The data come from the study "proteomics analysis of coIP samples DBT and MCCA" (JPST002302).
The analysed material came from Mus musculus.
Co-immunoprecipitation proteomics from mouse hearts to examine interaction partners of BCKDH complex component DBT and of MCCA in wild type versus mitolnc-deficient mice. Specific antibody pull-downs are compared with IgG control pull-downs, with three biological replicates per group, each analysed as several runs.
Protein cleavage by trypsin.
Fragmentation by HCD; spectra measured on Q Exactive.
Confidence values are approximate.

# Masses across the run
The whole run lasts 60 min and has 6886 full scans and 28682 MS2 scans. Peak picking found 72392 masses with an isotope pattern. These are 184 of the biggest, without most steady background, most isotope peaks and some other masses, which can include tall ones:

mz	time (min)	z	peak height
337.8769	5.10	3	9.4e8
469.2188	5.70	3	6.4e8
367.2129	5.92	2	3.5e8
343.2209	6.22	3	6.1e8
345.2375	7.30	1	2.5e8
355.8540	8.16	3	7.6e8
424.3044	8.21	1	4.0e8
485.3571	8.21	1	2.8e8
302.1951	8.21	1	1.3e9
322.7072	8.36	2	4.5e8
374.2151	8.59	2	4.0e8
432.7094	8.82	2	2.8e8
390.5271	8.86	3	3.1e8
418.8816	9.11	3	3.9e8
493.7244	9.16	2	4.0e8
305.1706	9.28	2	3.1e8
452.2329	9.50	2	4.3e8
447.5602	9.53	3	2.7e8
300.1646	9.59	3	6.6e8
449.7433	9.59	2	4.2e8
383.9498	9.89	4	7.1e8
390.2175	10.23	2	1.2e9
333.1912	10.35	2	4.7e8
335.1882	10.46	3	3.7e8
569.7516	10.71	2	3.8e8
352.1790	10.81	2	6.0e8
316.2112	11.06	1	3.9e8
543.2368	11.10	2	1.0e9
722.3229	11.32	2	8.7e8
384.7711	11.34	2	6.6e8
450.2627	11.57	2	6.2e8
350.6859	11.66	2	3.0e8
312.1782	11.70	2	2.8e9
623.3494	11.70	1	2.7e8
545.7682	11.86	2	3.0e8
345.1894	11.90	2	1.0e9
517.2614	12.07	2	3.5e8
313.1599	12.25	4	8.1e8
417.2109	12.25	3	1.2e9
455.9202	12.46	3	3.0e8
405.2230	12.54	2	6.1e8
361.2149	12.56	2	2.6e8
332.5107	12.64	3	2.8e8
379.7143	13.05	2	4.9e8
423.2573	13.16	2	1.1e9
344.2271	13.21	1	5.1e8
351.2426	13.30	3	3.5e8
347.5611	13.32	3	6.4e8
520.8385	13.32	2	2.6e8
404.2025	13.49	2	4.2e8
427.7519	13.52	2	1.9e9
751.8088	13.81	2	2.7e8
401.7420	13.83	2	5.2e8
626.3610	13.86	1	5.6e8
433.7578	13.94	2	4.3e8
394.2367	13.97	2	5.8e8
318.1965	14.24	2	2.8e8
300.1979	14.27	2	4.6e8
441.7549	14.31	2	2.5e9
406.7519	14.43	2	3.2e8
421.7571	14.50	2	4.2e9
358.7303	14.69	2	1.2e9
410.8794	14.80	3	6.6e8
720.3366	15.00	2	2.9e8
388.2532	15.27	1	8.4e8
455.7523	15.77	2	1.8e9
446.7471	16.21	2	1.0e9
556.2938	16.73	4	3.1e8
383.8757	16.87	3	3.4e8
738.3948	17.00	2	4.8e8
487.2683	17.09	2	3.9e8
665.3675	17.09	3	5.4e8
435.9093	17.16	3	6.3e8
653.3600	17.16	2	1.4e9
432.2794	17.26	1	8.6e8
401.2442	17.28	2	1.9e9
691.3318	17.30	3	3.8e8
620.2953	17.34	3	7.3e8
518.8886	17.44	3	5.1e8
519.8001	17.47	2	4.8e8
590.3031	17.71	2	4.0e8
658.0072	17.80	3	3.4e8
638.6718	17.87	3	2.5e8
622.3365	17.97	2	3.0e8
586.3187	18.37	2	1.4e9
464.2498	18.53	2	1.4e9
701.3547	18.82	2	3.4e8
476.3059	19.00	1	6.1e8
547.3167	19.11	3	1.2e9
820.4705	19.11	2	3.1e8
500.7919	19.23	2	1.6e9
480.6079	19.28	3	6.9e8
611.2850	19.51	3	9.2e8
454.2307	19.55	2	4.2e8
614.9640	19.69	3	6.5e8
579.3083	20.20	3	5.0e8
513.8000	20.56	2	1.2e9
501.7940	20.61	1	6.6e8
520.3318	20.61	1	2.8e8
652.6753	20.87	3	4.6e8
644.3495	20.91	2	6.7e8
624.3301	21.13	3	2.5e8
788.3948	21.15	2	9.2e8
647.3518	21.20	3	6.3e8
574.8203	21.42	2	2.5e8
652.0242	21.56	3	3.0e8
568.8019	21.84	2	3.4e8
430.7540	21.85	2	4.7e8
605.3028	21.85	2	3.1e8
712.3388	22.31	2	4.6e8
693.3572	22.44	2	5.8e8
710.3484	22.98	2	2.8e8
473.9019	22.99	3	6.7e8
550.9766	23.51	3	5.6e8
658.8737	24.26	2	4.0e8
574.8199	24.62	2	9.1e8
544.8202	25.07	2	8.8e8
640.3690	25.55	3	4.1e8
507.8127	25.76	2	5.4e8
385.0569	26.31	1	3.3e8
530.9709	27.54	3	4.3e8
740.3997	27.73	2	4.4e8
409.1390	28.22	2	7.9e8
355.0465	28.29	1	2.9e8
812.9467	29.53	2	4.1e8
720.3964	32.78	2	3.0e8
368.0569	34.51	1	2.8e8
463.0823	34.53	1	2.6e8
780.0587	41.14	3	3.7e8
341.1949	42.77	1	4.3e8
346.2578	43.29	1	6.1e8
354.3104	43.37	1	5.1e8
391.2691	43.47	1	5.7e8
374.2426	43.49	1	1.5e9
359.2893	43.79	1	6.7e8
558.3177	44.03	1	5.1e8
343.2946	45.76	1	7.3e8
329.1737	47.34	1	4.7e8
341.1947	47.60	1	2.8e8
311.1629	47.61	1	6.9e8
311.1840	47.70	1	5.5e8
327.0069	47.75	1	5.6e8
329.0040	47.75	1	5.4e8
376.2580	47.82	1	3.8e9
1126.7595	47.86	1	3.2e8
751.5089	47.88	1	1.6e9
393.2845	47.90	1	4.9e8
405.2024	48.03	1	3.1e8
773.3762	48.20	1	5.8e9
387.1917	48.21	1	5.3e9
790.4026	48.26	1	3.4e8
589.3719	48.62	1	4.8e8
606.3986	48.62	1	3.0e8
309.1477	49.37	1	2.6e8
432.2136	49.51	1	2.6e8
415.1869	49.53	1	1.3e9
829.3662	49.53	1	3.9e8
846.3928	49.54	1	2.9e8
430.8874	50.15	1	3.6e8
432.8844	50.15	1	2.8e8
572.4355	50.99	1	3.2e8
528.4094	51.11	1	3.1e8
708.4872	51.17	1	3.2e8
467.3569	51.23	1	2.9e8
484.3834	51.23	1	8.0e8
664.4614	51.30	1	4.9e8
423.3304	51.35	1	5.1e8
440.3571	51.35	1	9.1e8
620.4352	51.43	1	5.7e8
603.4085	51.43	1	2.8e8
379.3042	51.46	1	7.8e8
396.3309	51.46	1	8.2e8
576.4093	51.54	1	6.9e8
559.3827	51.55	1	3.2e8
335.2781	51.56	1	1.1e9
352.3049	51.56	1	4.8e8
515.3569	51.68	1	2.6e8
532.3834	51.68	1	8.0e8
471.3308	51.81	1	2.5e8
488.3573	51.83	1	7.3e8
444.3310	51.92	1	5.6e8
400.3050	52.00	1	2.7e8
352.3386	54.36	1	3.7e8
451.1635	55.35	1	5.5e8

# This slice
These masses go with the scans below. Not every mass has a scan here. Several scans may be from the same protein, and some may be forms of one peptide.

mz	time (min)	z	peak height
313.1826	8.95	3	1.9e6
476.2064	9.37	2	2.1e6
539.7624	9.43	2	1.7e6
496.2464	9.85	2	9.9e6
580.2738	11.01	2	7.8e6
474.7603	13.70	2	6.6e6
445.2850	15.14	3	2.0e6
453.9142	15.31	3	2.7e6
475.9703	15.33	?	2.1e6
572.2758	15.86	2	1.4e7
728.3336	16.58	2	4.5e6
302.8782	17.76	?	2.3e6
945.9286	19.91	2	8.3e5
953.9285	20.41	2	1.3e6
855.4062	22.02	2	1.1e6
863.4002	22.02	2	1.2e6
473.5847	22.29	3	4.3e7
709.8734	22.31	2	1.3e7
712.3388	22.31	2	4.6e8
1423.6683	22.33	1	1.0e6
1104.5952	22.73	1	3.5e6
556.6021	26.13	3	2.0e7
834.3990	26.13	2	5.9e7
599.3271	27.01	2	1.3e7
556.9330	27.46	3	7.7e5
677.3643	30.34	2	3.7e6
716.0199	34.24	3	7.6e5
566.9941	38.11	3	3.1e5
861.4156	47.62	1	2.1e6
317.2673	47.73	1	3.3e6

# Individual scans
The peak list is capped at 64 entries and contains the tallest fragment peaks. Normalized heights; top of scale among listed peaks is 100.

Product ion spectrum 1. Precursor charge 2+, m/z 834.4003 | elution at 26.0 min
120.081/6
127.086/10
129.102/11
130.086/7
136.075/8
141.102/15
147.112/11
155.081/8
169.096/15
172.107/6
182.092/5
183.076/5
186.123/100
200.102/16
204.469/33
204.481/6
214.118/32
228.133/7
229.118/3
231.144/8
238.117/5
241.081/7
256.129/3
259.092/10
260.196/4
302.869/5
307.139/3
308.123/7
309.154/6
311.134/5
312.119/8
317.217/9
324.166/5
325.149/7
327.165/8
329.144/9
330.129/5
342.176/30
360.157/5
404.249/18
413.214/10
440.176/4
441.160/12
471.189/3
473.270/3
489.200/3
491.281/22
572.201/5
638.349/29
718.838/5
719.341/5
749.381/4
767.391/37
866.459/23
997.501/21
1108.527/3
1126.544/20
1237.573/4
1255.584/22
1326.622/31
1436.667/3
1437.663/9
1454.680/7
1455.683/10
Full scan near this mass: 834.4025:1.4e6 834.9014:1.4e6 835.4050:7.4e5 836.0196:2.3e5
Candidate sequences: {"NVQAEEMVEFSSGLK": "99%"}
From: ATP synthase F(1) complex subunit alpha, mitochondrial (Atp5f1a, Q03265)
Identified fragments: a2 at 186.123 | y7 at 767.391 | b2 at 214.118 | y12 at 1326.622 | b3 at 342.176 | y6 at 638.349 | y8 at 866.459 | y11 at 1255.584 | y5 at 491.281 | y9 at 997.501 | y10 at 1126.544 | y4 at 404.249 | int QA at 200.102 | y1-H2O at 129.102 | y1 at 147.112 | int EE at 259.092 | b4 at 413.214 | y13+i at 1455.683 | y3 at 317.217 | int QAE at 329.144 | y13-NH3 at 1437.663 | int AEE-H2O at 312.119 | b3-NH3 at 325.149 | y1-NH3 at 130.086 | int EE-H2O at 241.081 | y13 at 1454.680 | int VQ at 228.133 | immonium F at 120.081 | int QA-CO at 172.107 | int QAE-H2O at 311.134 | y13-H2O^2+i at 719.341 | y13-H2O^2 at 718.838 | int EMV at 360.157 | b3-H2O at 324.166 | int AEE at 330.129 | y7-H2O at 749.381 | y2 at 260.196 | y11-H2O at 1237.573 | y5-H2O at 473.270 | y10-H2O at 1108.527 | int VE at 229.118 | int EEMV at 489.200 | y13-H2O at 1436.667

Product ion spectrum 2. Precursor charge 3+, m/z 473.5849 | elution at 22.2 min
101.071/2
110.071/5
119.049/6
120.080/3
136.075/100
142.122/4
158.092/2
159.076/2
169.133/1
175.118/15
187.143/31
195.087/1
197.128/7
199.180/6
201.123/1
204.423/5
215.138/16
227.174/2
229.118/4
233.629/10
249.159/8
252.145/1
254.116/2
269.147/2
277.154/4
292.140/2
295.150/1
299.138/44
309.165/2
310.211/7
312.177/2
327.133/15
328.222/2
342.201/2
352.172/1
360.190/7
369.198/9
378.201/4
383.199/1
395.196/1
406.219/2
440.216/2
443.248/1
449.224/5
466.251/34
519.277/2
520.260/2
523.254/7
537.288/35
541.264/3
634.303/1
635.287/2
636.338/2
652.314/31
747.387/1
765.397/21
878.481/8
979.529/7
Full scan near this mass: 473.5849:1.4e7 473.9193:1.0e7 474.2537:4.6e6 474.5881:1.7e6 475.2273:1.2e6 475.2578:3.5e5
Candidate sequences: {"YYITIIDAPGHR": "99%"}
From: Elongation factor 1-alpha 2 (Eef1a2, P62631)
Identified fragments: immonium Y at 136.075 | a2 at 299.138 | y5 at 537.288 | y4 at 466.251 | int IT-CO at 187.143 | y6 at 652.314 | y7 at 765.397 | int IT at 215.138 | b2 at 327.133 | y1 at 175.118 | y4^2 at 233.629 | y3 at 369.198 | int YI-CO at 249.159 | y8 at 878.481 | int ITI-H2O at 310.211 | b4-H2O at 523.254 | y9 at 979.529 | int YIT-H2O at 360.190 | int IT-H2O at 197.128 | int II-CO at 199.180 | y4-NH3 at 449.224 | immonium H at 110.071 | int ID at 229.118 | int YI at 277.154 | int YIT at 378.201 | b4 at 541.264 | y2 at 312.177 | int IID at 342.201 | y5-NH3 at 520.260 | y5^2 at 269.147 | int II at 227.174 | b3 at 440.216 | b5-H2O at 636.338 | int ITI at 328.222 | y1-NH3 at 158.092 | y6-NH3 at 635.287 | int PGH at 292.140 | y2-NH3 at 295.150 | int GH at 195.087 | y7^2 at 383.199 | y7-H2O at 747.387 | int TIID at 443.248 | y3-NH3 at 352.172 | y6-H2O at 634.303 | int ID-CO at 201.123

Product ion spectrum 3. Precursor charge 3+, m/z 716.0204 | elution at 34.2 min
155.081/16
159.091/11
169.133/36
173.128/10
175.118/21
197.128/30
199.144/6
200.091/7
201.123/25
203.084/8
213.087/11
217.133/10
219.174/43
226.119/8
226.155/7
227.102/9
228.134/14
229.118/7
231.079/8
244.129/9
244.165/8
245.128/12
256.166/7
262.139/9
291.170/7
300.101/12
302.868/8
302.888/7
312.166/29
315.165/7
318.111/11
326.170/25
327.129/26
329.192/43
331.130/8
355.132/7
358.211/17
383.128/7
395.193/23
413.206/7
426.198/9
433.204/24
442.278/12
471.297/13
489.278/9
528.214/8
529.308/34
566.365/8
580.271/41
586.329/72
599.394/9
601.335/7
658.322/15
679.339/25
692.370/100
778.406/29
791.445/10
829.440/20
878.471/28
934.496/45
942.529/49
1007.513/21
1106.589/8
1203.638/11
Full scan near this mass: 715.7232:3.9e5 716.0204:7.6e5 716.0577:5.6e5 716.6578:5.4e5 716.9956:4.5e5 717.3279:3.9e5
Candidate sequences: {"(+26.02)-GM(+15.99)SLNLEPDNVGVVVFGNDK": "40%"}
From: ATP synthase F(1) complex subunit alpha, mitochondrial (Atp5f1a, Q03265), if the peptide is right
Identified fragments: y9 at 934.496 | y5 at 580.271 | y7 at 778.406 | int PDN at 327.129 | y6 at 679.339 | y4 at 433.204 | b6 at 658.322 | b3-H2O at 300.101 | b3 at 318.111 | int PDNV at 426.198 | y2-H2O at 244.129 | y2 at 262.139 | b5-NH3 at 528.214 | b2 at 231.079 | a2 at 203.084 | int SLN at 315.165 | int VGV at 256.166

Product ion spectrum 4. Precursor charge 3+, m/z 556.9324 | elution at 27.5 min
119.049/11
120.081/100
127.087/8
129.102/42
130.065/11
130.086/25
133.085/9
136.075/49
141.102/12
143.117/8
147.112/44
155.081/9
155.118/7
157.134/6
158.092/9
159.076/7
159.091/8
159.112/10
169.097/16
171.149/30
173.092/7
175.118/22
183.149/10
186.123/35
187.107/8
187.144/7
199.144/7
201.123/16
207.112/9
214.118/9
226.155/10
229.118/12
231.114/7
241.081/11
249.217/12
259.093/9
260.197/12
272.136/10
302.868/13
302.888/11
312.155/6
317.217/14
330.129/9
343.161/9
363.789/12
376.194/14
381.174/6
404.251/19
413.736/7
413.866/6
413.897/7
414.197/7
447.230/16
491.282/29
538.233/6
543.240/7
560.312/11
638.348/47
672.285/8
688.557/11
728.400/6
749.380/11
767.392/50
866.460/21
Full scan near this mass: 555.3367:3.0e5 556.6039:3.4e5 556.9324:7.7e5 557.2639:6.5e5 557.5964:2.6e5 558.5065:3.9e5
Compared with scan 1, this peptide measures about 0.99 Da heavier. The peaks in common include that scan's y1, y2, y3, y4, y5, y6, y7 and y8. Shifted by that mass: scan 1's b3 to 343.161, b4 to 414.197.
Candidate sequences: {"NVQ(+0.98)AEEMVEFSSGLK": "75%", "N(+0.98)VQAEEMVEFSSGLK": "25%"}
The fragments leave the site open.
From: ATP synthase F(1) complex subunit alpha, mitochondrial (Atp5f1a, Q03265)
Identified fragments (best match): immonium F at 120.081 | y7 at 767.392 | y6 at 638.348 | y1 at 147.112 | y1-H2O at 129.102 | a2 at 186.123 | y5 at 491.282 | y1-NH3 at 130.086 | y8 at 866.460 | y4 at 404.251 | int VQ(+0.98)-CO at 201.123 | y3 at 317.217 | int VQ(+0.98) at 229.118 | y2 at 260.197 | int EE-H2O at 241.081 | y7-H2O at 749.380 | y3^2 at 159.112 | b2 at 214.118 | int Q(+0.98)AE at 330.129 | b3 at 343.161 | int EE at 259.093 | b6 at 672.285 | int MV at 231.114 | b4 at 414.197 | b5 at 543.240

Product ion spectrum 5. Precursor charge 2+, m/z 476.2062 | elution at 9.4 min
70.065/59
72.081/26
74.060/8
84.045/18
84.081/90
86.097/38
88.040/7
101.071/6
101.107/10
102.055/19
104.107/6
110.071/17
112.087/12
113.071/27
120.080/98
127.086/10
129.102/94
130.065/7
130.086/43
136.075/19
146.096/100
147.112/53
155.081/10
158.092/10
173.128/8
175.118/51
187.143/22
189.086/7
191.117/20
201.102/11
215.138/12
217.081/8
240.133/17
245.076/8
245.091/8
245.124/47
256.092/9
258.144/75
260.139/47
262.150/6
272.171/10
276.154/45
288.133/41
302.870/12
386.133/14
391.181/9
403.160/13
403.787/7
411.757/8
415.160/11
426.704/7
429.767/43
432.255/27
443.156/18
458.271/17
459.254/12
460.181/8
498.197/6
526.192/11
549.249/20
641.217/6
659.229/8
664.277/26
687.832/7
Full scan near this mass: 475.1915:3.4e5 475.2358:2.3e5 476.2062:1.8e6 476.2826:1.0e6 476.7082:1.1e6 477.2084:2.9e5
Candidate sequences: {"(+26.02)-FNDGTDEK": "85%"}
From: ATP synthase F(1) complex subunit alpha, mitochondrial (Atp5f1a, Q03265)
Identified fragments: a1 at 146.096 | immonium F at 120.080 | y1-H2O at 129.102 | immonium K-NH3 at 84.081 | y2-H2O at 258.144 | y1 at 147.112 | a2 at 260.139 | y2 at 276.154 | y1-NH3 at 130.086 | b2 at 288.133 | y6 at 664.277 | y5 at 549.249 | immonium E at 102.055 | b4-NH3 at 443.156 | immonium E-H2O at 84.045 | b3-NH3 at 386.133 | b3 at 403.160 | immonium K at 101.107 | y3 at 391.181 | int DE at 245.076 | b4 at 460.181 | int TD at 217.081 | b6-NH3 at 659.229 | immonium T at 74.060 | int TD-CO at 189.086 | immonium D at 88.040

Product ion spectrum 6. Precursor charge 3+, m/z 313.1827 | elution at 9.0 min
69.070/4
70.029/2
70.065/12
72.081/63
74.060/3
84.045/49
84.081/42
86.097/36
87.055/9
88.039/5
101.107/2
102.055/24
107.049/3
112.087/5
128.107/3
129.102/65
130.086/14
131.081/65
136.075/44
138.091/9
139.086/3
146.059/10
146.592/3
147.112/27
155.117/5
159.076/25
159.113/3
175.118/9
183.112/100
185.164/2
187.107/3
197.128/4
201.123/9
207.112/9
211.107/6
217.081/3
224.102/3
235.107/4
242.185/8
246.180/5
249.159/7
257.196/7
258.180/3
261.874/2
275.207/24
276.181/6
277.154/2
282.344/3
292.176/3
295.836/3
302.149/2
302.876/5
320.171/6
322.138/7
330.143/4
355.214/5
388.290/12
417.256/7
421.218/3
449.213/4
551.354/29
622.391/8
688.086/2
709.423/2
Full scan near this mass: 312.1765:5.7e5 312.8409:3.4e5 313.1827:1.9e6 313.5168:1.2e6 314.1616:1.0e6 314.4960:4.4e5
Candidate sequences: {"EVSAYIKK": "99%"}
From: Elongation factor 1-alpha 2 (Eef1a2, P62631)
Identified fragments: y1-H2O at 129.102 | immonium V at 72.081 | immonium E-H2O at 84.045 | immonium Y at 136.075 | immonium K-NH3 at 84.081 | immonium L/I at 86.097 | y4 at 551.354 | y1 at 147.112 | y2 at 275.207 | a1 at 102.055 | y1-NH3 at 130.086 | y3 at 388.290 | a2 at 201.123 | y5 at 622.391 | y2-H2O at 257.196 | int SAY at 322.138 | b2-H2O at 211.107 | y4^2 at 276.181 | y6^2 at 355.214 | y2-NH3 at 258.180 | y1^2 at 74.060 | immonium K at 101.107 | y6 at 709.423

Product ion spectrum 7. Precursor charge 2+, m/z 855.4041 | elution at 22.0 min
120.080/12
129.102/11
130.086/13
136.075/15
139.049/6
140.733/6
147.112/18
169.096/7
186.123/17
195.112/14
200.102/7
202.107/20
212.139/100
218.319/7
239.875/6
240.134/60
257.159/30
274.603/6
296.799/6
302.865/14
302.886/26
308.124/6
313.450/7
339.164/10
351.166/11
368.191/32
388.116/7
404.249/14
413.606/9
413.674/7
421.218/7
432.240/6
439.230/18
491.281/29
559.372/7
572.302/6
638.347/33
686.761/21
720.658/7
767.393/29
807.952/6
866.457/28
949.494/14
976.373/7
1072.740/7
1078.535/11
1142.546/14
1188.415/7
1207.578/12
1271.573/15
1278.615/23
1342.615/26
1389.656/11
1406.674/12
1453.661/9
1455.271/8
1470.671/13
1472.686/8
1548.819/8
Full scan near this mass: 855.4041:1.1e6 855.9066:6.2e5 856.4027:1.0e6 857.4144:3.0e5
Against scan 1, this peptide measures about 42.01 Da heavier. The peaks in common include scan 1's y1, y4, y5, y6, y7 and y8.
Candidate sequences: {"(+26.02)-NVQAEEM(+15.99)VEFSSGLK": "80%"}
From: ATP synthase F(1) complex subunit alpha, mitochondrial (Atp5f1a, Q03265), if the peptide is right
Identified fragments: a2 at 212.139 | b2 at 240.134 | y6 at 638.347 | b3 at 368.191 | y7 at 767.393 | y5 at 491.281 | y8 at 866.457 | y12 at 1342.615 | y12-CH4SO at 1278.615 | b4 at 439.230 | y1 at 147.112 | y11 at 1271.573 | y9-CH4SO at 949.494 | y4 at 404.249 | y10 at 1142.546 | y1-NH3 at 130.086 | y13 at 1470.671 | y13-CH4SO at 1406.674 | immonium F at 120.080 | y11-CH4SO at 1207.578 | y1-H2O at 129.102 | b3-NH3 at 351.166 | y10-CH4SO at 1078.535 | y13-NH3 at 1453.661 | b4-H2O at 421.218 | int QA at 200.102

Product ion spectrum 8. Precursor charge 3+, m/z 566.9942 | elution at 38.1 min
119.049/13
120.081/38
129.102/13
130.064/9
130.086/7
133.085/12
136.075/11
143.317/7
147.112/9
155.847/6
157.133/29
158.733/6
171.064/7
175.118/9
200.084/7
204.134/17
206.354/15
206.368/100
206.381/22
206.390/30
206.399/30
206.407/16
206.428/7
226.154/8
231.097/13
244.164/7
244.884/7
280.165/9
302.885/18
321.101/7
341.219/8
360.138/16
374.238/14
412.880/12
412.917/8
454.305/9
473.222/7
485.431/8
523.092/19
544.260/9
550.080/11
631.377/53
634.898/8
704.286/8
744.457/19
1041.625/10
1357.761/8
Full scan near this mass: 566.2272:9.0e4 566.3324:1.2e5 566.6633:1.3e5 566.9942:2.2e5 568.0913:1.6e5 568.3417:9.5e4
Candidate sequences: not identified

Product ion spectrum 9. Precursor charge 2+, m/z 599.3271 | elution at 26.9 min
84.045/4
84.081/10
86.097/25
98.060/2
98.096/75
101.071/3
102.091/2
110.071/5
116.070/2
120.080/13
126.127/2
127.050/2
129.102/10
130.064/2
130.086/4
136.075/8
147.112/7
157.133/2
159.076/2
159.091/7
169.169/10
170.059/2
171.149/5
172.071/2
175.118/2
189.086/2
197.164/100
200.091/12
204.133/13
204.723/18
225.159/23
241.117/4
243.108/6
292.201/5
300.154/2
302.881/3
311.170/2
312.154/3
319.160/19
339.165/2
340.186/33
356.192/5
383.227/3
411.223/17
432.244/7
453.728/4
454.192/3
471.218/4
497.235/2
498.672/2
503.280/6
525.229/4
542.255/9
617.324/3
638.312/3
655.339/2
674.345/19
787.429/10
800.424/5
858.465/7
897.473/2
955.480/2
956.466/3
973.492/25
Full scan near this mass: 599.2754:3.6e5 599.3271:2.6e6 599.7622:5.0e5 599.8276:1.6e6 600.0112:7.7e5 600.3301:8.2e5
Candidate sequences: {"(+26.02)-VVDALGNAIDGK": "85%"}
From: ATP synthase F(1) complex subunit alpha, mitochondrial (Atp5f1a, Q03265)
Identified fragments: a2 at 197.164 | a1 at 98.096 | b3 at 340.186 | immonium L/I at 86.097 | y10 at 973.492 | b2 at 225.159 | y3 at 319.160 | y7 at 674.345 | b4 at 411.223 | y2 at 204.133 | y8 at 787.429 | y1-H2O at 129.102 | immonium K-NH3 at 84.081 | y1 at 147.112 | y9 at 858.465 | y4 at 432.244 | y5 at 503.280 | int GNA at 243.108 | int ALGN at 356.192 | y1-NH3 at 130.086 | y6 at 617.324 | a4 at 383.227 | y10-NH3 at 956.466 | int DAL at 300.154 | y10-H2O at 955.480 | int GN at 172.071

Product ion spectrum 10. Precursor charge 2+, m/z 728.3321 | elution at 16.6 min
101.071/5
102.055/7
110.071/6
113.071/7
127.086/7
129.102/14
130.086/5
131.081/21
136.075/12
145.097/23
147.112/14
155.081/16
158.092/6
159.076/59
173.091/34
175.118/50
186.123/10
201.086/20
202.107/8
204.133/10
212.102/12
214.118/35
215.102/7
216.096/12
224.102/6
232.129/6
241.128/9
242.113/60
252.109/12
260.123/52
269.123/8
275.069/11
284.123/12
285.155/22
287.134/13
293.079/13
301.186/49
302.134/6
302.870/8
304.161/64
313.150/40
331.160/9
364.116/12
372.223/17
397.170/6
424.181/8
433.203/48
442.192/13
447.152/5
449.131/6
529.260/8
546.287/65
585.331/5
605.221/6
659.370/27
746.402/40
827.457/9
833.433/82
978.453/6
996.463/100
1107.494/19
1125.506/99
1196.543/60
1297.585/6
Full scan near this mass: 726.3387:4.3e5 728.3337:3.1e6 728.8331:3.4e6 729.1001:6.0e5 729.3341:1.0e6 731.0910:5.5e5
Candidate sequences: {"TGTAEM(+31.99)SSILEER": "90%"}
From: ATP synthase F(1) complex subunit alpha, mitochondrial (Atp5f1a, Q03265)
Identified fragments: y8 at 996.463 | y9 at 1125.506 | y7 at 833.433 | y4 at 546.287 | y2 at 304.161 | y10 at 1196.543 | b3-H2O at 242.113 | b2 at 159.076 | b3 at 260.123 | y1 at 175.118 | y3 at 433.203 | y6 at 746.402 | b4-H2O at 313.150 | int TA at 173.091 | y5 at 659.370 | int TA-CO at 145.097 | a2 at 131.081 | int AE at 201.086 | y9-H2O at 1107.494 | int TA-H2O at 155.081 | y2-NH3 at 287.134 | b5-H2O at 442.192 | int EM(+31.99) at 293.079 | int TAE-H2O at 284.123 | int AEM(+31.99) at 364.116 | int EM(+31.99)-H2O at 275.069 | b4 at 331.160 | y4-NH3 at 529.260 | immonium E at 102.055 | y1-NH3 at 158.092 | int TAE at 302.134 | y11 at 1297.585 | a3 at 232.129 | y8-H2O at 978.453 | b6-H2O at 605.221

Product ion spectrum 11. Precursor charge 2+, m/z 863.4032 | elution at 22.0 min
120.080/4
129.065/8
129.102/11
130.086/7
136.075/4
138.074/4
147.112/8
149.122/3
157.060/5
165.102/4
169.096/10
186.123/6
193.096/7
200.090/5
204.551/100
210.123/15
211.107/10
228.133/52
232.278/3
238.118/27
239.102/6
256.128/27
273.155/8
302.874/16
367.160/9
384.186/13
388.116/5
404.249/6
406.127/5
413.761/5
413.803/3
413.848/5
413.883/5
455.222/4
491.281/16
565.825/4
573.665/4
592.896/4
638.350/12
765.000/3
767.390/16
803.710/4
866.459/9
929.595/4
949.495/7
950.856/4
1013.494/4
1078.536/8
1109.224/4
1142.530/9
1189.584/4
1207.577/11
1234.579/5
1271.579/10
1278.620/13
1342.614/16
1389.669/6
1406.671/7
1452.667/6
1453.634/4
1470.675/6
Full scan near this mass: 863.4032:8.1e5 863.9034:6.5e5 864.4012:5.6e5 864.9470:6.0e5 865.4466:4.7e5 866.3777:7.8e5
Compared with scan 1, this peptide measures about 58.01 Da heavier. The peaks in common include scan 1's y1, y4, y5, y6, y7 and y8.
Candidate sequences: {"(+42.01)-NVQAEEM(+15.99)VEFSSGLK": "75%"}
From: ATP synthase F(1) complex subunit alpha, mitochondrial (Atp5f1a, Q03265), if the peptide is right
Identified fragments: a2 at 228.133 | b2 at 256.128 | b2-H2O at 238.118 | y5 at 491.281 | y12 at 1342.614 | y7 at 767.390 | y12-CH4SO at 1278.620 | b3 at 384.186 | y6 at 638.350 | y1-H2O at 129.102 | y11-CH4SO at 1207.577 | y11 at 1271.579 | y10 at 1142.530 | b3-NH3 at 367.160 | y8 at 866.459 | y1 at 147.112 | y10-CH4SO at 1078.536 | a1 at 129.065 | y13-CH4SO at 1406.671 | y1-NH3 at 130.086 | y9-CH4SO at 949.495 | y4 at 404.249 | y13-H2O at 1452.667 | b2-NH3 at 239.102 | y13 at 1470.675 | b1 at 157.060 | int EEM(+15.99)-H2O at 388.116 | int EEM(+15.99) at 406.127 | y9 at 1013.494 | y13-NH3 at 1453.634 | immonium F at 120.080 | b4 at 455.222

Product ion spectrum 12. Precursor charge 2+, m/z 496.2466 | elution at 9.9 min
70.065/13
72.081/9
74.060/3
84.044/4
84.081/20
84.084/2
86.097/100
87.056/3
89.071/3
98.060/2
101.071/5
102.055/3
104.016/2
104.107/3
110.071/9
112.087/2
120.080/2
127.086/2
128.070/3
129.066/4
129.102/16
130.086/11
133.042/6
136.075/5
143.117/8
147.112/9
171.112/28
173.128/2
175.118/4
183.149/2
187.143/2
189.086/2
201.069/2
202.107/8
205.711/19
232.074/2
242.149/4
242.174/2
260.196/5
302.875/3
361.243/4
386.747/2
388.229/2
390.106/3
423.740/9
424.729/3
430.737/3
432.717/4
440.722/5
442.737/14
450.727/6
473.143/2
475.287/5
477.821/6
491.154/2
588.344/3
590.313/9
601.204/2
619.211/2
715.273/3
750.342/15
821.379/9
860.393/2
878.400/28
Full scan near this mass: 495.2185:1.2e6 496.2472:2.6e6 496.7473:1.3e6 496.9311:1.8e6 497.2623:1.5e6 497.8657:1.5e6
Candidate sequences: {"LGAC(+57.02)NDTLK": "98%"}
From: Antithrombin-III (Serpinc1, P32261)
Identified fragments: immonium L/I at 86.097 | b2 at 171.112 | y8 at 878.400 | immonium K-NH3 at 84.081 | y1-H2O at 129.102 | y6 at 750.342 | y1-NH3 at 130.086 | y5 at 590.313 | y1 at 147.112 | y7 at 821.379 | a2 at 143.117 | immonium C(cam) at 133.042 | int GA-CO at 101.071 | y2 at 260.196 | int GA at 129.066 | b3 at 242.149 | y3 at 361.243 | int C(+57.02)ND at 390.106 | immonium T at 74.060 | b7-NH3 at 715.273 | immonium N at 87.056 | int AC(+57.02) at 232.074 | int C(+57.02)NDT at 491.154 | y8-H2O at 860.393

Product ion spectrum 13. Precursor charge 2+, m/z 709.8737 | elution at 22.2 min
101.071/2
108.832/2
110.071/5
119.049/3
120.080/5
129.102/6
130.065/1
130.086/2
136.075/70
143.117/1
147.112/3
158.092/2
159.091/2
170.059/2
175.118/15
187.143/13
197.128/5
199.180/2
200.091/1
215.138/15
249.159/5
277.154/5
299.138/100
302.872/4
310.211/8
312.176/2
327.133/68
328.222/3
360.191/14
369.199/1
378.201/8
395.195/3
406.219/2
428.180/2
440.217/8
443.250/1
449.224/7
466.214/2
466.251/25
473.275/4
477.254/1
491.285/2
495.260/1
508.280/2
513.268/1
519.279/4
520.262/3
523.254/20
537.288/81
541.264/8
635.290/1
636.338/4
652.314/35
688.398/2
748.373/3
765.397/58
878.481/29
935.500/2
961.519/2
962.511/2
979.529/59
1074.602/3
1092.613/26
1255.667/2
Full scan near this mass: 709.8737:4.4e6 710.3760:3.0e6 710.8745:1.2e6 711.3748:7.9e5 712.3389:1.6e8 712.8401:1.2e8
The same neutral mass as scan 2, at another charge and at about the same time. Shared peaks include scan 2's y2, y3, y4, y5, y6, y7, y8 and y9.
Candidate sequences: {"YYITIIDAPGHR": "99%"}
From: Elongation factor 1-alpha 2 (Eef1a2, P62631)
Identified fragments: a2 at 299.138 | y5 at 537.288 | immonium Y at 136.075 | b2 at 327.133 | y9 at 979.529 | y7 at 765.397 | y6 at 652.314 | y8 at 878.481 | y10 at 1092.613 | y4 at 466.251 | b4-H2O at 523.254 | int IT at 215.138 | y1 at 175.118 | int YIT-H2O at 360.191 | int IT-CO at 187.143 | b4 at 541.264 | int ITI-H2O at 310.211 | int YIT at 378.201 | b3 at 440.217 | y4-NH3 at 449.224 | int YI-CO at 249.159 | immonium H at 110.071 | int IT-H2O at 197.128 | int YI at 277.154 | b5-H2O at 636.338 | int ITI at 328.222 | y5-NH3 at 520.262 | y10-H2O at 1074.602 | y7-NH3 at 748.373 | y9-NH3 at 962.511 | y9-H2O at 961.519 | int YITI at 491.285 | y1-NH3 at 158.092 | y11 at 1255.667 | y2 at 312.176 | y6-NH3 at 635.290 | a4 at 513.268 | y3 at 369.199 | int TIID at 443.250

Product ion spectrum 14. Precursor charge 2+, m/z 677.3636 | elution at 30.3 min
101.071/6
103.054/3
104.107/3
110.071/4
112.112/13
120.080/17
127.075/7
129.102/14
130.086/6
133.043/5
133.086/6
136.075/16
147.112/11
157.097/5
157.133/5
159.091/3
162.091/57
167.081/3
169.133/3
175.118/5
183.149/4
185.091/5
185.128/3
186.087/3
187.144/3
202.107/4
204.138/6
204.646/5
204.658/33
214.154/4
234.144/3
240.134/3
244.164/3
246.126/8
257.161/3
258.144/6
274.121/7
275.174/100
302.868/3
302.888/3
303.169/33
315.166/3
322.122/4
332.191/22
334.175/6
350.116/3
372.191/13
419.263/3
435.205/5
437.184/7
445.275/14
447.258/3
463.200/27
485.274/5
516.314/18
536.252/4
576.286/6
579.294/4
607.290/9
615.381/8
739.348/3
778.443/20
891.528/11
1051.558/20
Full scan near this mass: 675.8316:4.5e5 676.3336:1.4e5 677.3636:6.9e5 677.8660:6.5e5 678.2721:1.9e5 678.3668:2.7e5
Candidate sequences: {"(+26.02)-LYC(+57.02)IYVAIGQK": "85%"}
From: ATP synthase F(1) complex subunit alpha, mitochondrial (Atp5f1a, Q03265)
Identified fragments: b2 at 303.169 | b3 at 463.200 | y3 at 332.191 | y7 at 778.443 | y9 at 1051.558 | y5 at 516.314 | immonium Y at 136.075 | y1-H2O at 129.102 | y4 at 445.275 | a1 at 112.112 | y8 at 891.528 | y1 at 147.112 | int C(+57.02)I-CO at 246.126 | y6 at 615.381 | int YC(+57.02)I at 437.184 | int C(+57.02)I at 274.121 | y1-NH3 at 130.086 | b4 at 576.286 | y2-NH3 at 258.144 | int YVA at 334.175 | immonium Q at 101.071 | a3 at 435.205 | immonium C(cam) at 133.043 | int AI-CO at 157.133 | int C(+57.02)IYV at 536.252 | y3-NH3 at 315.166 | b5 at 739.348 | int IYVA at 447.258 | int GQ at 186.087 | int AI at 185.128 | y2-H2O at 257.161

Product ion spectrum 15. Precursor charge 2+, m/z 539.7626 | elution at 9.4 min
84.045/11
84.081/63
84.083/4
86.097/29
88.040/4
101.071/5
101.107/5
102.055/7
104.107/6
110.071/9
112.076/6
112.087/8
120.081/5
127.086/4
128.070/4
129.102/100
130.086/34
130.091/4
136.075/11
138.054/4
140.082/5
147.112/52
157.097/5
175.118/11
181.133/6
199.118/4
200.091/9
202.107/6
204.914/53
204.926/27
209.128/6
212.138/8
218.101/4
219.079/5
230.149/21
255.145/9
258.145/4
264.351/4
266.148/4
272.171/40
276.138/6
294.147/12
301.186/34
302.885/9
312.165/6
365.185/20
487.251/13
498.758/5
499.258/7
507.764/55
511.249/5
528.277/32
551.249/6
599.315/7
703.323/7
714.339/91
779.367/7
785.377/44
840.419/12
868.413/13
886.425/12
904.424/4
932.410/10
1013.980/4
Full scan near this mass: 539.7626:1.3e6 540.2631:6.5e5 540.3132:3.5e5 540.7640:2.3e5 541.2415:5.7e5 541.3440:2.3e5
Candidate sequences: {"(+42.01)-RLTDADAM(+15.99)K": "80%"}
From: ATP synthase F(1) complex subunit alpha, mitochondrial (Atp5f1a, Q03265), if the peptide is right
Identified fragments: y1-H2O at 129.102 | b6 at 714.339 | immonium K-NH3 at 84.081 | p-CH4SO^2 at 507.764 | y1 at 147.112 | b7 at 785.377 | y3-CH4SO at 301.186 | y1-NH3 at 130.086 | b4 at 528.277 | immonium L/I at 86.097 | y2-CH4SO at 230.149 | y3 at 365.185 | b8-CH4SO at 868.413 | y5-CH4SO at 487.251 | y2 at 294.147 | b8 at 932.410 | immonium R-NH3 at 112.087 | y7-CH4SO at 703.323 | b5 at 599.315 | y5 at 551.249 | y2-H2O at 276.138 | b4-NH3 at 511.249 | immonium K at 101.107 | b1 at 199.118 | immonium D at 88.040

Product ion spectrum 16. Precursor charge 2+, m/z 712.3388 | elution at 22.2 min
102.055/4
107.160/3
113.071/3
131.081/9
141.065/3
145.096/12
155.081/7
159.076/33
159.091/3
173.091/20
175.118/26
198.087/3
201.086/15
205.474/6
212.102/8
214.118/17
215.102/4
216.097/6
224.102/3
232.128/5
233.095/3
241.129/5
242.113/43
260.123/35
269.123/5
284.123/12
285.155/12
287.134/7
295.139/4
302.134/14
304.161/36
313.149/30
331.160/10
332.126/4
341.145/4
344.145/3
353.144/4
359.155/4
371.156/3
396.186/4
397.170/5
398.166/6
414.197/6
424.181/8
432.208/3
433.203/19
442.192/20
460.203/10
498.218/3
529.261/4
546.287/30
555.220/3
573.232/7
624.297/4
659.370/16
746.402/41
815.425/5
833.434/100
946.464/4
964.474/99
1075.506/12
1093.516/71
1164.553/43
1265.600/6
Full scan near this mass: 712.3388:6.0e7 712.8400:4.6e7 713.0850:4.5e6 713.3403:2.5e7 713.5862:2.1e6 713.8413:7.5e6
Relative to scan 10, the neutral mass is about 31.99 Da lighter. Recurring here: scan 10's b4, y1, y2, y3, y4, y5, y6 and y7. Moved by the same mass: that scan's y8 to 964.474, y9 to 1093.516, y10 to 1164.553, y11 to 1265.600.
Candidate sequences: {"TGTAEMSSILEER": "99%"}
From: ATP synthase F(1) complex subunit alpha, mitochondrial (Atp5f1a, Q03265)
Identified fragments: y7 at 833.434 | y8 at 964.474 | y9 at 1093.516 | y10 at 1164.553 | b3-H2O at 242.113 | y6 at 746.402 | y2 at 304.161 | b3 at 260.123 | b2 at 159.076 | b4-H2O at 313.149 | y4 at 546.287 | y1 at 175.118 | int TA at 173.091 | b5-H2O at 442.192 | y3 at 433.203 | y5 at 659.370 | int AE at 201.086 | int TAE at 302.134 | int TA-CO at 145.096 | y9-H2O at 1075.506 | int TAE-H2O at 284.123 | b4 at 331.160 | b5 at 460.203 | a2 at 131.081 | int TA-H2O at 155.081 | b6-H2O at 573.232 | y2-NH3 at 287.134 | y11 at 1265.600 | a3 at 232.128 | y7-H2O at 815.425 | y8-H2O at 946.464 | int GTAE at 359.155 | immonium E at 102.055 | y11-H2O^2 at 624.297 | y4-NH3 at 529.261 | int AEM at 332.126 | a5 at 432.208 | b2-H2O at 141.065

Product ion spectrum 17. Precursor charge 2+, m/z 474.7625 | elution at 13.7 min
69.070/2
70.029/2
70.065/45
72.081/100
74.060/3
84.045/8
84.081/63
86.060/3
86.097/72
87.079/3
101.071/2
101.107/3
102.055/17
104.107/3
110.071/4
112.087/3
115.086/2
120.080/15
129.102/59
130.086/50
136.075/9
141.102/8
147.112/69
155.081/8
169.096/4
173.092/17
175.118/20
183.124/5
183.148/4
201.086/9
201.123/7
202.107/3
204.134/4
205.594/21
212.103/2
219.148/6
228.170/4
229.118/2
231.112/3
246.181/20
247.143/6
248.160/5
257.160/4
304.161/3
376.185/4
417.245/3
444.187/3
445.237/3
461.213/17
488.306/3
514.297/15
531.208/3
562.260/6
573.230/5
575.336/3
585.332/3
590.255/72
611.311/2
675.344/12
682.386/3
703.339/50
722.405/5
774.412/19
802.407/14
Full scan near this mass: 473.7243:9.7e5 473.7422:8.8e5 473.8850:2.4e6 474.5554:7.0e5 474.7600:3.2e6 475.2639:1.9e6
Candidate sequences: {"(+26.02)-RYDEIVK": "85%"}
From: Elongation factor 1-alpha 2 (Eef1a2, P62631)
Identified fragments: immonium V at 72.081 | immonium L/I at 86.097 | b4 at 590.255 | y1 at 147.112 | immonium K-NH3 at 84.081 | y1-H2O at 129.102 | y1-NH3 at 130.086 | b5 at 703.339 | y2 at 246.181 | a6 at 774.412 | b3 at 461.213 | immonium E at 102.055 | b6 at 802.407 | a5 at 675.344 | immonium Y at 136.075 | immonium E-H2O at 84.045 | a4 at 562.260 | b4-NH3 at 573.230 | b1 at 183.124 | y2-H2O at 228.170 | immonium K at 101.107 | y4 at 488.306 | immonium R-NH3 at 112.087 | b3-NH3 at 444.187

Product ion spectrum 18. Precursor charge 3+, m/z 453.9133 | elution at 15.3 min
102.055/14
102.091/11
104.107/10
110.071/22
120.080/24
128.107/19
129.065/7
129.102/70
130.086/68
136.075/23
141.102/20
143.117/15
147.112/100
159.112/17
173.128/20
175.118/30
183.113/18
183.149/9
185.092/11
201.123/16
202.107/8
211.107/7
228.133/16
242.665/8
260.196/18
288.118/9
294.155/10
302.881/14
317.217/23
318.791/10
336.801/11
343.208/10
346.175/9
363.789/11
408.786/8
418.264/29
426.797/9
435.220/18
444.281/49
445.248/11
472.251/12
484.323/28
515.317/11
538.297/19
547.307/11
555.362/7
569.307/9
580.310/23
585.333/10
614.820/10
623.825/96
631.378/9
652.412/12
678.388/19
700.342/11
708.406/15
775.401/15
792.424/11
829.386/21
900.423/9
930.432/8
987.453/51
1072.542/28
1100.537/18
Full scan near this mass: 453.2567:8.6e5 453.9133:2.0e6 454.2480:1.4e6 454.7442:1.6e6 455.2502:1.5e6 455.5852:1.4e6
Candidate sequences: {"ISVREPMQ(+0.98)TGIK": "99%"}
From: ATP synthase F(1) complex subunit alpha, mitochondrial (Atp5f1a, Q03265)
Identified fragments: y1 at 147.112 | y11^2 at 623.825 | y1-H2O at 129.102 | y1-NH3 at 130.086 | y4 at 418.264 | a10 at 1072.542 | y3 at 317.217 | y10^2 at 580.310 | a2 at 173.128 | b10 at 1100.537 | b2-H2O at 183.113 | y2 at 260.196 | y3^2 at 159.112 | b2 at 201.123 | y7 at 775.401 | immonium E at 102.055 | int SVRE at 472.251 | y5 at 547.307 | y11-H2O^2 at 614.820 | int SVR at 343.208 | b5 at 585.333 | int Q(+0.98)TG at 288.118

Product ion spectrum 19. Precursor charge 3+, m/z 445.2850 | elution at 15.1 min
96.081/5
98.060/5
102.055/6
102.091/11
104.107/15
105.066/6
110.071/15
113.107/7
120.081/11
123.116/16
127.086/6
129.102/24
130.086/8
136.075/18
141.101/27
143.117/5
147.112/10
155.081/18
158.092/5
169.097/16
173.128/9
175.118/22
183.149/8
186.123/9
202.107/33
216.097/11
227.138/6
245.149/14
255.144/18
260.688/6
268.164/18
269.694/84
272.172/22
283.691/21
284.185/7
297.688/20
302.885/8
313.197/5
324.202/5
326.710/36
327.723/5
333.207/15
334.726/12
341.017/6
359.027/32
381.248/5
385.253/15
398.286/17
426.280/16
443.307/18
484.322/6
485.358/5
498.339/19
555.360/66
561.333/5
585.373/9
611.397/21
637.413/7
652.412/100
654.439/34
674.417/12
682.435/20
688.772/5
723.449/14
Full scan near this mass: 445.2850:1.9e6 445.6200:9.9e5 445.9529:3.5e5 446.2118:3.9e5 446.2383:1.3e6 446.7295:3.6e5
Candidate sequences: {"RVGLK(+57.02)APGIIPR": "75%"}
From: ATP synthase F(1) complex subunit alpha, mitochondrial (Atp5f1a, Q03265), if the peptide is right
Identified fragments: y6 at 652.412 | y5 at 555.360 | y6^2 at 326.710 | a6 at 654.439 | int AP-CO at 141.101 | y2 at 272.172 | y1 at 175.118 | b5 at 611.397 | b5-NH3^2 at 297.688 | b6 at 682.435 | y4 at 498.339 | int PG at 155.081 | y2-NH3 at 255.144 | int PGI at 268.164 | a4 at 398.286 | b4 at 426.280 | int AP at 169.097 | y3 at 385.253 | b6-NH3^2 at 333.207 | y7 at 723.449 | b2-NH3^2 at 120.081 | int PG-CO at 127.086 | y1-NH3 at 158.092 | b3 at 313.197 | int PGII at 381.248

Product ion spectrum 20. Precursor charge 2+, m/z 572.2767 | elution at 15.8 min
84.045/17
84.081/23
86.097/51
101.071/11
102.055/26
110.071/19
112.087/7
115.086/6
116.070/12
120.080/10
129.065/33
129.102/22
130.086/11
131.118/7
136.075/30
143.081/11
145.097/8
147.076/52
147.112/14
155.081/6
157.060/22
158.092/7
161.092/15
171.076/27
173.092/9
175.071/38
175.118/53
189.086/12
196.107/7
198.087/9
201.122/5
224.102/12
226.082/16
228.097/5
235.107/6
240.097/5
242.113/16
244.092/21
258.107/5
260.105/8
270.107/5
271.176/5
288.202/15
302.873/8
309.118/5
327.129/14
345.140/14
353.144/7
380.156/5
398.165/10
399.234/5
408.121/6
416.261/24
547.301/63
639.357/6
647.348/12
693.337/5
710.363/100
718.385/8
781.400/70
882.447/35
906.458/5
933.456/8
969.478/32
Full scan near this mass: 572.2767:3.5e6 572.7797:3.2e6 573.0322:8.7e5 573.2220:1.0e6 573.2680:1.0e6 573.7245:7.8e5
Candidate sequences: {"SSSTAYMQLR": "99%"}
From: Igh protein (Igh, Q569W9)
Identified fragments: y5 at 710.363 | y6 at 781.400 | y4 at 547.301 | y1 at 175.118 | a2 at 147.076 | immonium L/I at 86.097 | b2 at 175.071 | y7 at 882.447 | y8 at 969.478 | immonium Y at 136.075 | int ST-H2O at 171.076 | y3 at 416.261 | b2-H2O at 157.060 | b3-H2O at 244.092 | immonium Q-NH3 at 84.045 | y2 at 288.202 | int ST-CO at 161.092 | b4-H2O at 345.140 | int ST at 189.086 | immonium Q at 101.071 | int TA at 173.092 | int MQ at 260.105 | int TA-CO at 145.097 | y1-NH3 at 158.092 | immonium R-NH3 at 112.087 | int TA-H2O at 155.081 | int AY at 235.107 | y3-NH3 at 399.234 | y5-NH3 at 693.337 | y2-NH3 at 271.176

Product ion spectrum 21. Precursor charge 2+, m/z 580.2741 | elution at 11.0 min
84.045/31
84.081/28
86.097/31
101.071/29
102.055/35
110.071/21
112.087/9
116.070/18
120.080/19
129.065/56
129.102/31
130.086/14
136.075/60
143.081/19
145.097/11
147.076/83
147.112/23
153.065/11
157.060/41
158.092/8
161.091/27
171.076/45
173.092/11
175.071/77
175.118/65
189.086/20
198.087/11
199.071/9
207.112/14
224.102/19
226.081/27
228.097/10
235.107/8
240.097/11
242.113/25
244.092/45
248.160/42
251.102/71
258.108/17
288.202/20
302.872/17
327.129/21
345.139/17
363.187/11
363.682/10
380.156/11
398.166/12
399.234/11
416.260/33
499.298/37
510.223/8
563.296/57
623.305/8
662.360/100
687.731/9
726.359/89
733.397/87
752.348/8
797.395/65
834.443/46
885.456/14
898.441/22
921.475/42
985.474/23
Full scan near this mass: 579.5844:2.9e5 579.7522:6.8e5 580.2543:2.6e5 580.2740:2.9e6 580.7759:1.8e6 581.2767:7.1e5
Relative to scan 20, the neutral mass is about 15.99 Da heavier. Recurring here: scan 20's b2, y1, y2 and y3. Shifted by that mass: scan 20's y4 to 563.296, y5 to 726.359, y6 to 797.395, y7 to 898.441, y8 to 985.474.
Candidate sequences: {"SSSTAYM(+15.99)QLR": "99%"}
From: Igh protein (Igh, Q569W9)
Identified fragments: y5-CH4SO at 662.360 | y5 at 726.359 | y6-CH4SO at 733.397 | a2 at 147.076 | b2 at 175.071 | y6 at 797.395 | y1 at 175.118 | immonium Y at 136.075 | y4 at 563.296 | y7-CH4SO at 834.443 | b3-H2O at 244.092 | y8-CH4SO at 921.475 | b2-H2O at 157.060 | y4-CH4SO at 499.298 | y3 at 416.260 | immonium Q-NH3 at 84.045 | immonium L/I at 86.097 | immonium Q at 101.071 | y8 at 985.474 | y7 at 898.441 | y2 at 288.202 | b4-H2O at 345.139 | y3-NH3 at 399.234 | y5^2 at 363.682 | immonium R-NH3 at 112.087 | y1-NH3 at 158.092

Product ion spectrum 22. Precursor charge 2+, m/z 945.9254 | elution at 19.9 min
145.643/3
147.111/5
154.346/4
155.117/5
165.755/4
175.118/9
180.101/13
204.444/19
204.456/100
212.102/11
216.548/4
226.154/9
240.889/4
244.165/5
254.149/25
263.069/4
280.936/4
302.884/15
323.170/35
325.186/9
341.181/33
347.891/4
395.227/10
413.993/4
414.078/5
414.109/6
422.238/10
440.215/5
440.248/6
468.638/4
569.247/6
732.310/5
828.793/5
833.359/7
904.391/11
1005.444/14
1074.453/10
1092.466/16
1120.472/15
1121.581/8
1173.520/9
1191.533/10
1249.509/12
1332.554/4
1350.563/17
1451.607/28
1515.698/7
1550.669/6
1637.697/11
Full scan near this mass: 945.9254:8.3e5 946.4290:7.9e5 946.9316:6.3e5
Candidate sequences: {"(+26.02)-LNSVTTEDTATYYC(+57.02)AR": "85%"}
From: Igh protein (Igh, Q5U413) (or a close relative)
Identified fragments: b3-H2O at 323.170 | b3 at 341.181 | y12 at 1451.607 | b2 at 254.149 | y11 at 1350.563 | y9 at 1120.472 | y8 at 1005.444 | y10 at 1249.509 | y7 at 904.391 | y14 at 1637.697 | b4-H2O at 422.238 | a2 at 226.154 | y1 at 175.118 | y6 at 833.359 | b4 at 440.248 | y4 at 569.247 | y13 at 1550.669 | y5 at 732.310 | y11-H2O at 1332.554

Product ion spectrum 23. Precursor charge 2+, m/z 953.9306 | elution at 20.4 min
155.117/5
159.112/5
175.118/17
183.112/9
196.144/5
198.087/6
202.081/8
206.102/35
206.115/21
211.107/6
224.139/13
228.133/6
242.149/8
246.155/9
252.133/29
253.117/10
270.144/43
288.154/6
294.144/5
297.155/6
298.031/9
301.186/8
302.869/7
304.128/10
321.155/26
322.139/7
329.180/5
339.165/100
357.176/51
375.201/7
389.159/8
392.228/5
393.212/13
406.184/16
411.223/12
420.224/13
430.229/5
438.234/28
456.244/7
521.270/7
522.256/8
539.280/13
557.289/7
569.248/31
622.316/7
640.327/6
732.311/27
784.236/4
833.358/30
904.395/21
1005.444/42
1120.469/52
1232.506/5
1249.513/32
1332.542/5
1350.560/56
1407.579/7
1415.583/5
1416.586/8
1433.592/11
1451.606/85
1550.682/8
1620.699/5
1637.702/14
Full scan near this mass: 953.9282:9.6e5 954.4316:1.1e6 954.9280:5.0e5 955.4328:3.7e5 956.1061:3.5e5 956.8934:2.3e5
Compared with scan 22, the neutral mass is about 16.01 Da heavier. Recurring here: scan 22's y7, y8, y9, y10, y11, y12, y13 and y14.
Candidate sequences: {"(+42.01)-LNSVTTEDTATYYC(+57.02)AR": "75%"}
From: Igh protein (Igh, Q5U413) (or a close relative), if the peptide is right
Identified fragments: b3-H2O at 339.165 | y12 at 1451.606 | y11 at 1350.560 | y9 at 1120.469 | b3 at 357.176 | b2 at 270.144 | y8 at 1005.444 | y10 at 1249.513 | y4 at 569.248 | y6 at 833.358 | b2-H2O at 252.133 | b4-H2O at 438.234 | y5 at 732.311 | y7 at 904.395 | y1 at 175.118 | y3 at 406.184 | y14 at 1637.702 | b5-H2O at 539.280 | y12-H2O at 1433.592 | b2-NH3 at 253.117 | y2 at 246.155 | y13 at 1550.682 | int NS at 202.081 | a2 at 242.149 | y3-NH3 at 389.159 | b5 at 557.289 | b4 at 456.244 | b6-H2O at 640.327 | int SVT at 288.154 | y11-H2O at 1332.542 | a3 at 329.180

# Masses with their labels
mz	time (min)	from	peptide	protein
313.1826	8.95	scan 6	EVSAYIKK	Eef1a2
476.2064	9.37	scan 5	(+26.02)-FNDGTDEK	Atp5f1a
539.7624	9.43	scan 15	(+42.01)-RLTDADAM(+15.99)K (uncertain)	Atp5f1a, if the peptide is right
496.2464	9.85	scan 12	LGAC(+57.02)NDTLK	Serpinc1
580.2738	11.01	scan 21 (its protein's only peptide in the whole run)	SSSTAYM(+15.99)QLR	Igh (rests on one peptide)
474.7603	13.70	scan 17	(+26.02)-RYDEIVK	Eef1a2
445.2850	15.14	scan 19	RVGLK(+57.02)APGIIPR (uncertain)	Atp5f1a, if the peptide is right
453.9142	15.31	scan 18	ISVREPMQ(+0.98)TGIK	Atp5f1a
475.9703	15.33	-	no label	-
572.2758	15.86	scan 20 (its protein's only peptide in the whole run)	SSSTAYMQLR	Igh (rests on one peptide)
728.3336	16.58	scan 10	TGTAEM(+31.99)SSILEER	Atp5f1a
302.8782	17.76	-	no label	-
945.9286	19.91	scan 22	(+26.02)-LNSVTTEDTATYYC(+57.02)AR	Igh (or a close relative)
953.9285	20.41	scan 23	(+42.01)-LNSVTTEDTATYYC(+57.02)AR (uncertain)	Igh (or a close relative), if the peptide is right
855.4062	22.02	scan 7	(+26.02)-NVQAEEM(+15.99)VEFSSGLK (uncertain)	Atp5f1a, if the peptide is right
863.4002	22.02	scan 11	(+42.01)-NVQAEEM(+15.99)VEFSSGLK (uncertain)	Atp5f1a, if the peptide is right
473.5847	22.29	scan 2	YYITIIDAPGHR	Eef1a2
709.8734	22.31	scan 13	YYITIIDAPGHR	Eef1a2
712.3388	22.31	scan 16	TGTAEMSSILEER	Atp5f1a
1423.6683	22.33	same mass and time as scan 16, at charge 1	TGTAEMSSILEER	Atp5f1a
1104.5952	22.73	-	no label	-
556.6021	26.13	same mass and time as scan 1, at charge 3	NVQAEEMVEFSSGLK	Atp5f1a
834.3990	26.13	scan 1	NVQAEEMVEFSSGLK	Atp5f1a
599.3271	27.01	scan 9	(+26.02)-VVDALGNAIDGK	Atp5f1a
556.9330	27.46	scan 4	NVQ(+0.98)AEEMVEFSSGLK (site uncertain)	Atp5f1a
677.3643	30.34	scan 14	(+26.02)-LYC(+57.02)IYVAIGQK	Atp5f1a
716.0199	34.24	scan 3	(+26.02)-GM(+15.99)SLNLEPDNVGVVVFGNDK (only a guess)	Atp5f1a, if the peptide is right
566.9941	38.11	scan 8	no label	-
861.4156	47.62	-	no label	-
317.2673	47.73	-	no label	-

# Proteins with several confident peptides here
- Scans 1, 4, 5, 9, 10, 14, 16 and 18: 6 peptides of ATP synthase F(1) complex subunit alpha, mitochondrial (Atp5f1a, Q03265). These scans cover residues 46-58, 89-103, 150-161, 183-194, 232-239 and 242-252 of its 553 residues. Scans 3, 7, 11, 15 and 19 may belong here too.
- Scans 2, 6, 13 and 17: 3 peptides of Elongation factor 1-alpha 2 (Eef1a2, P62631). These scans cover residues 85-96 and 166-180 of its 463 residues.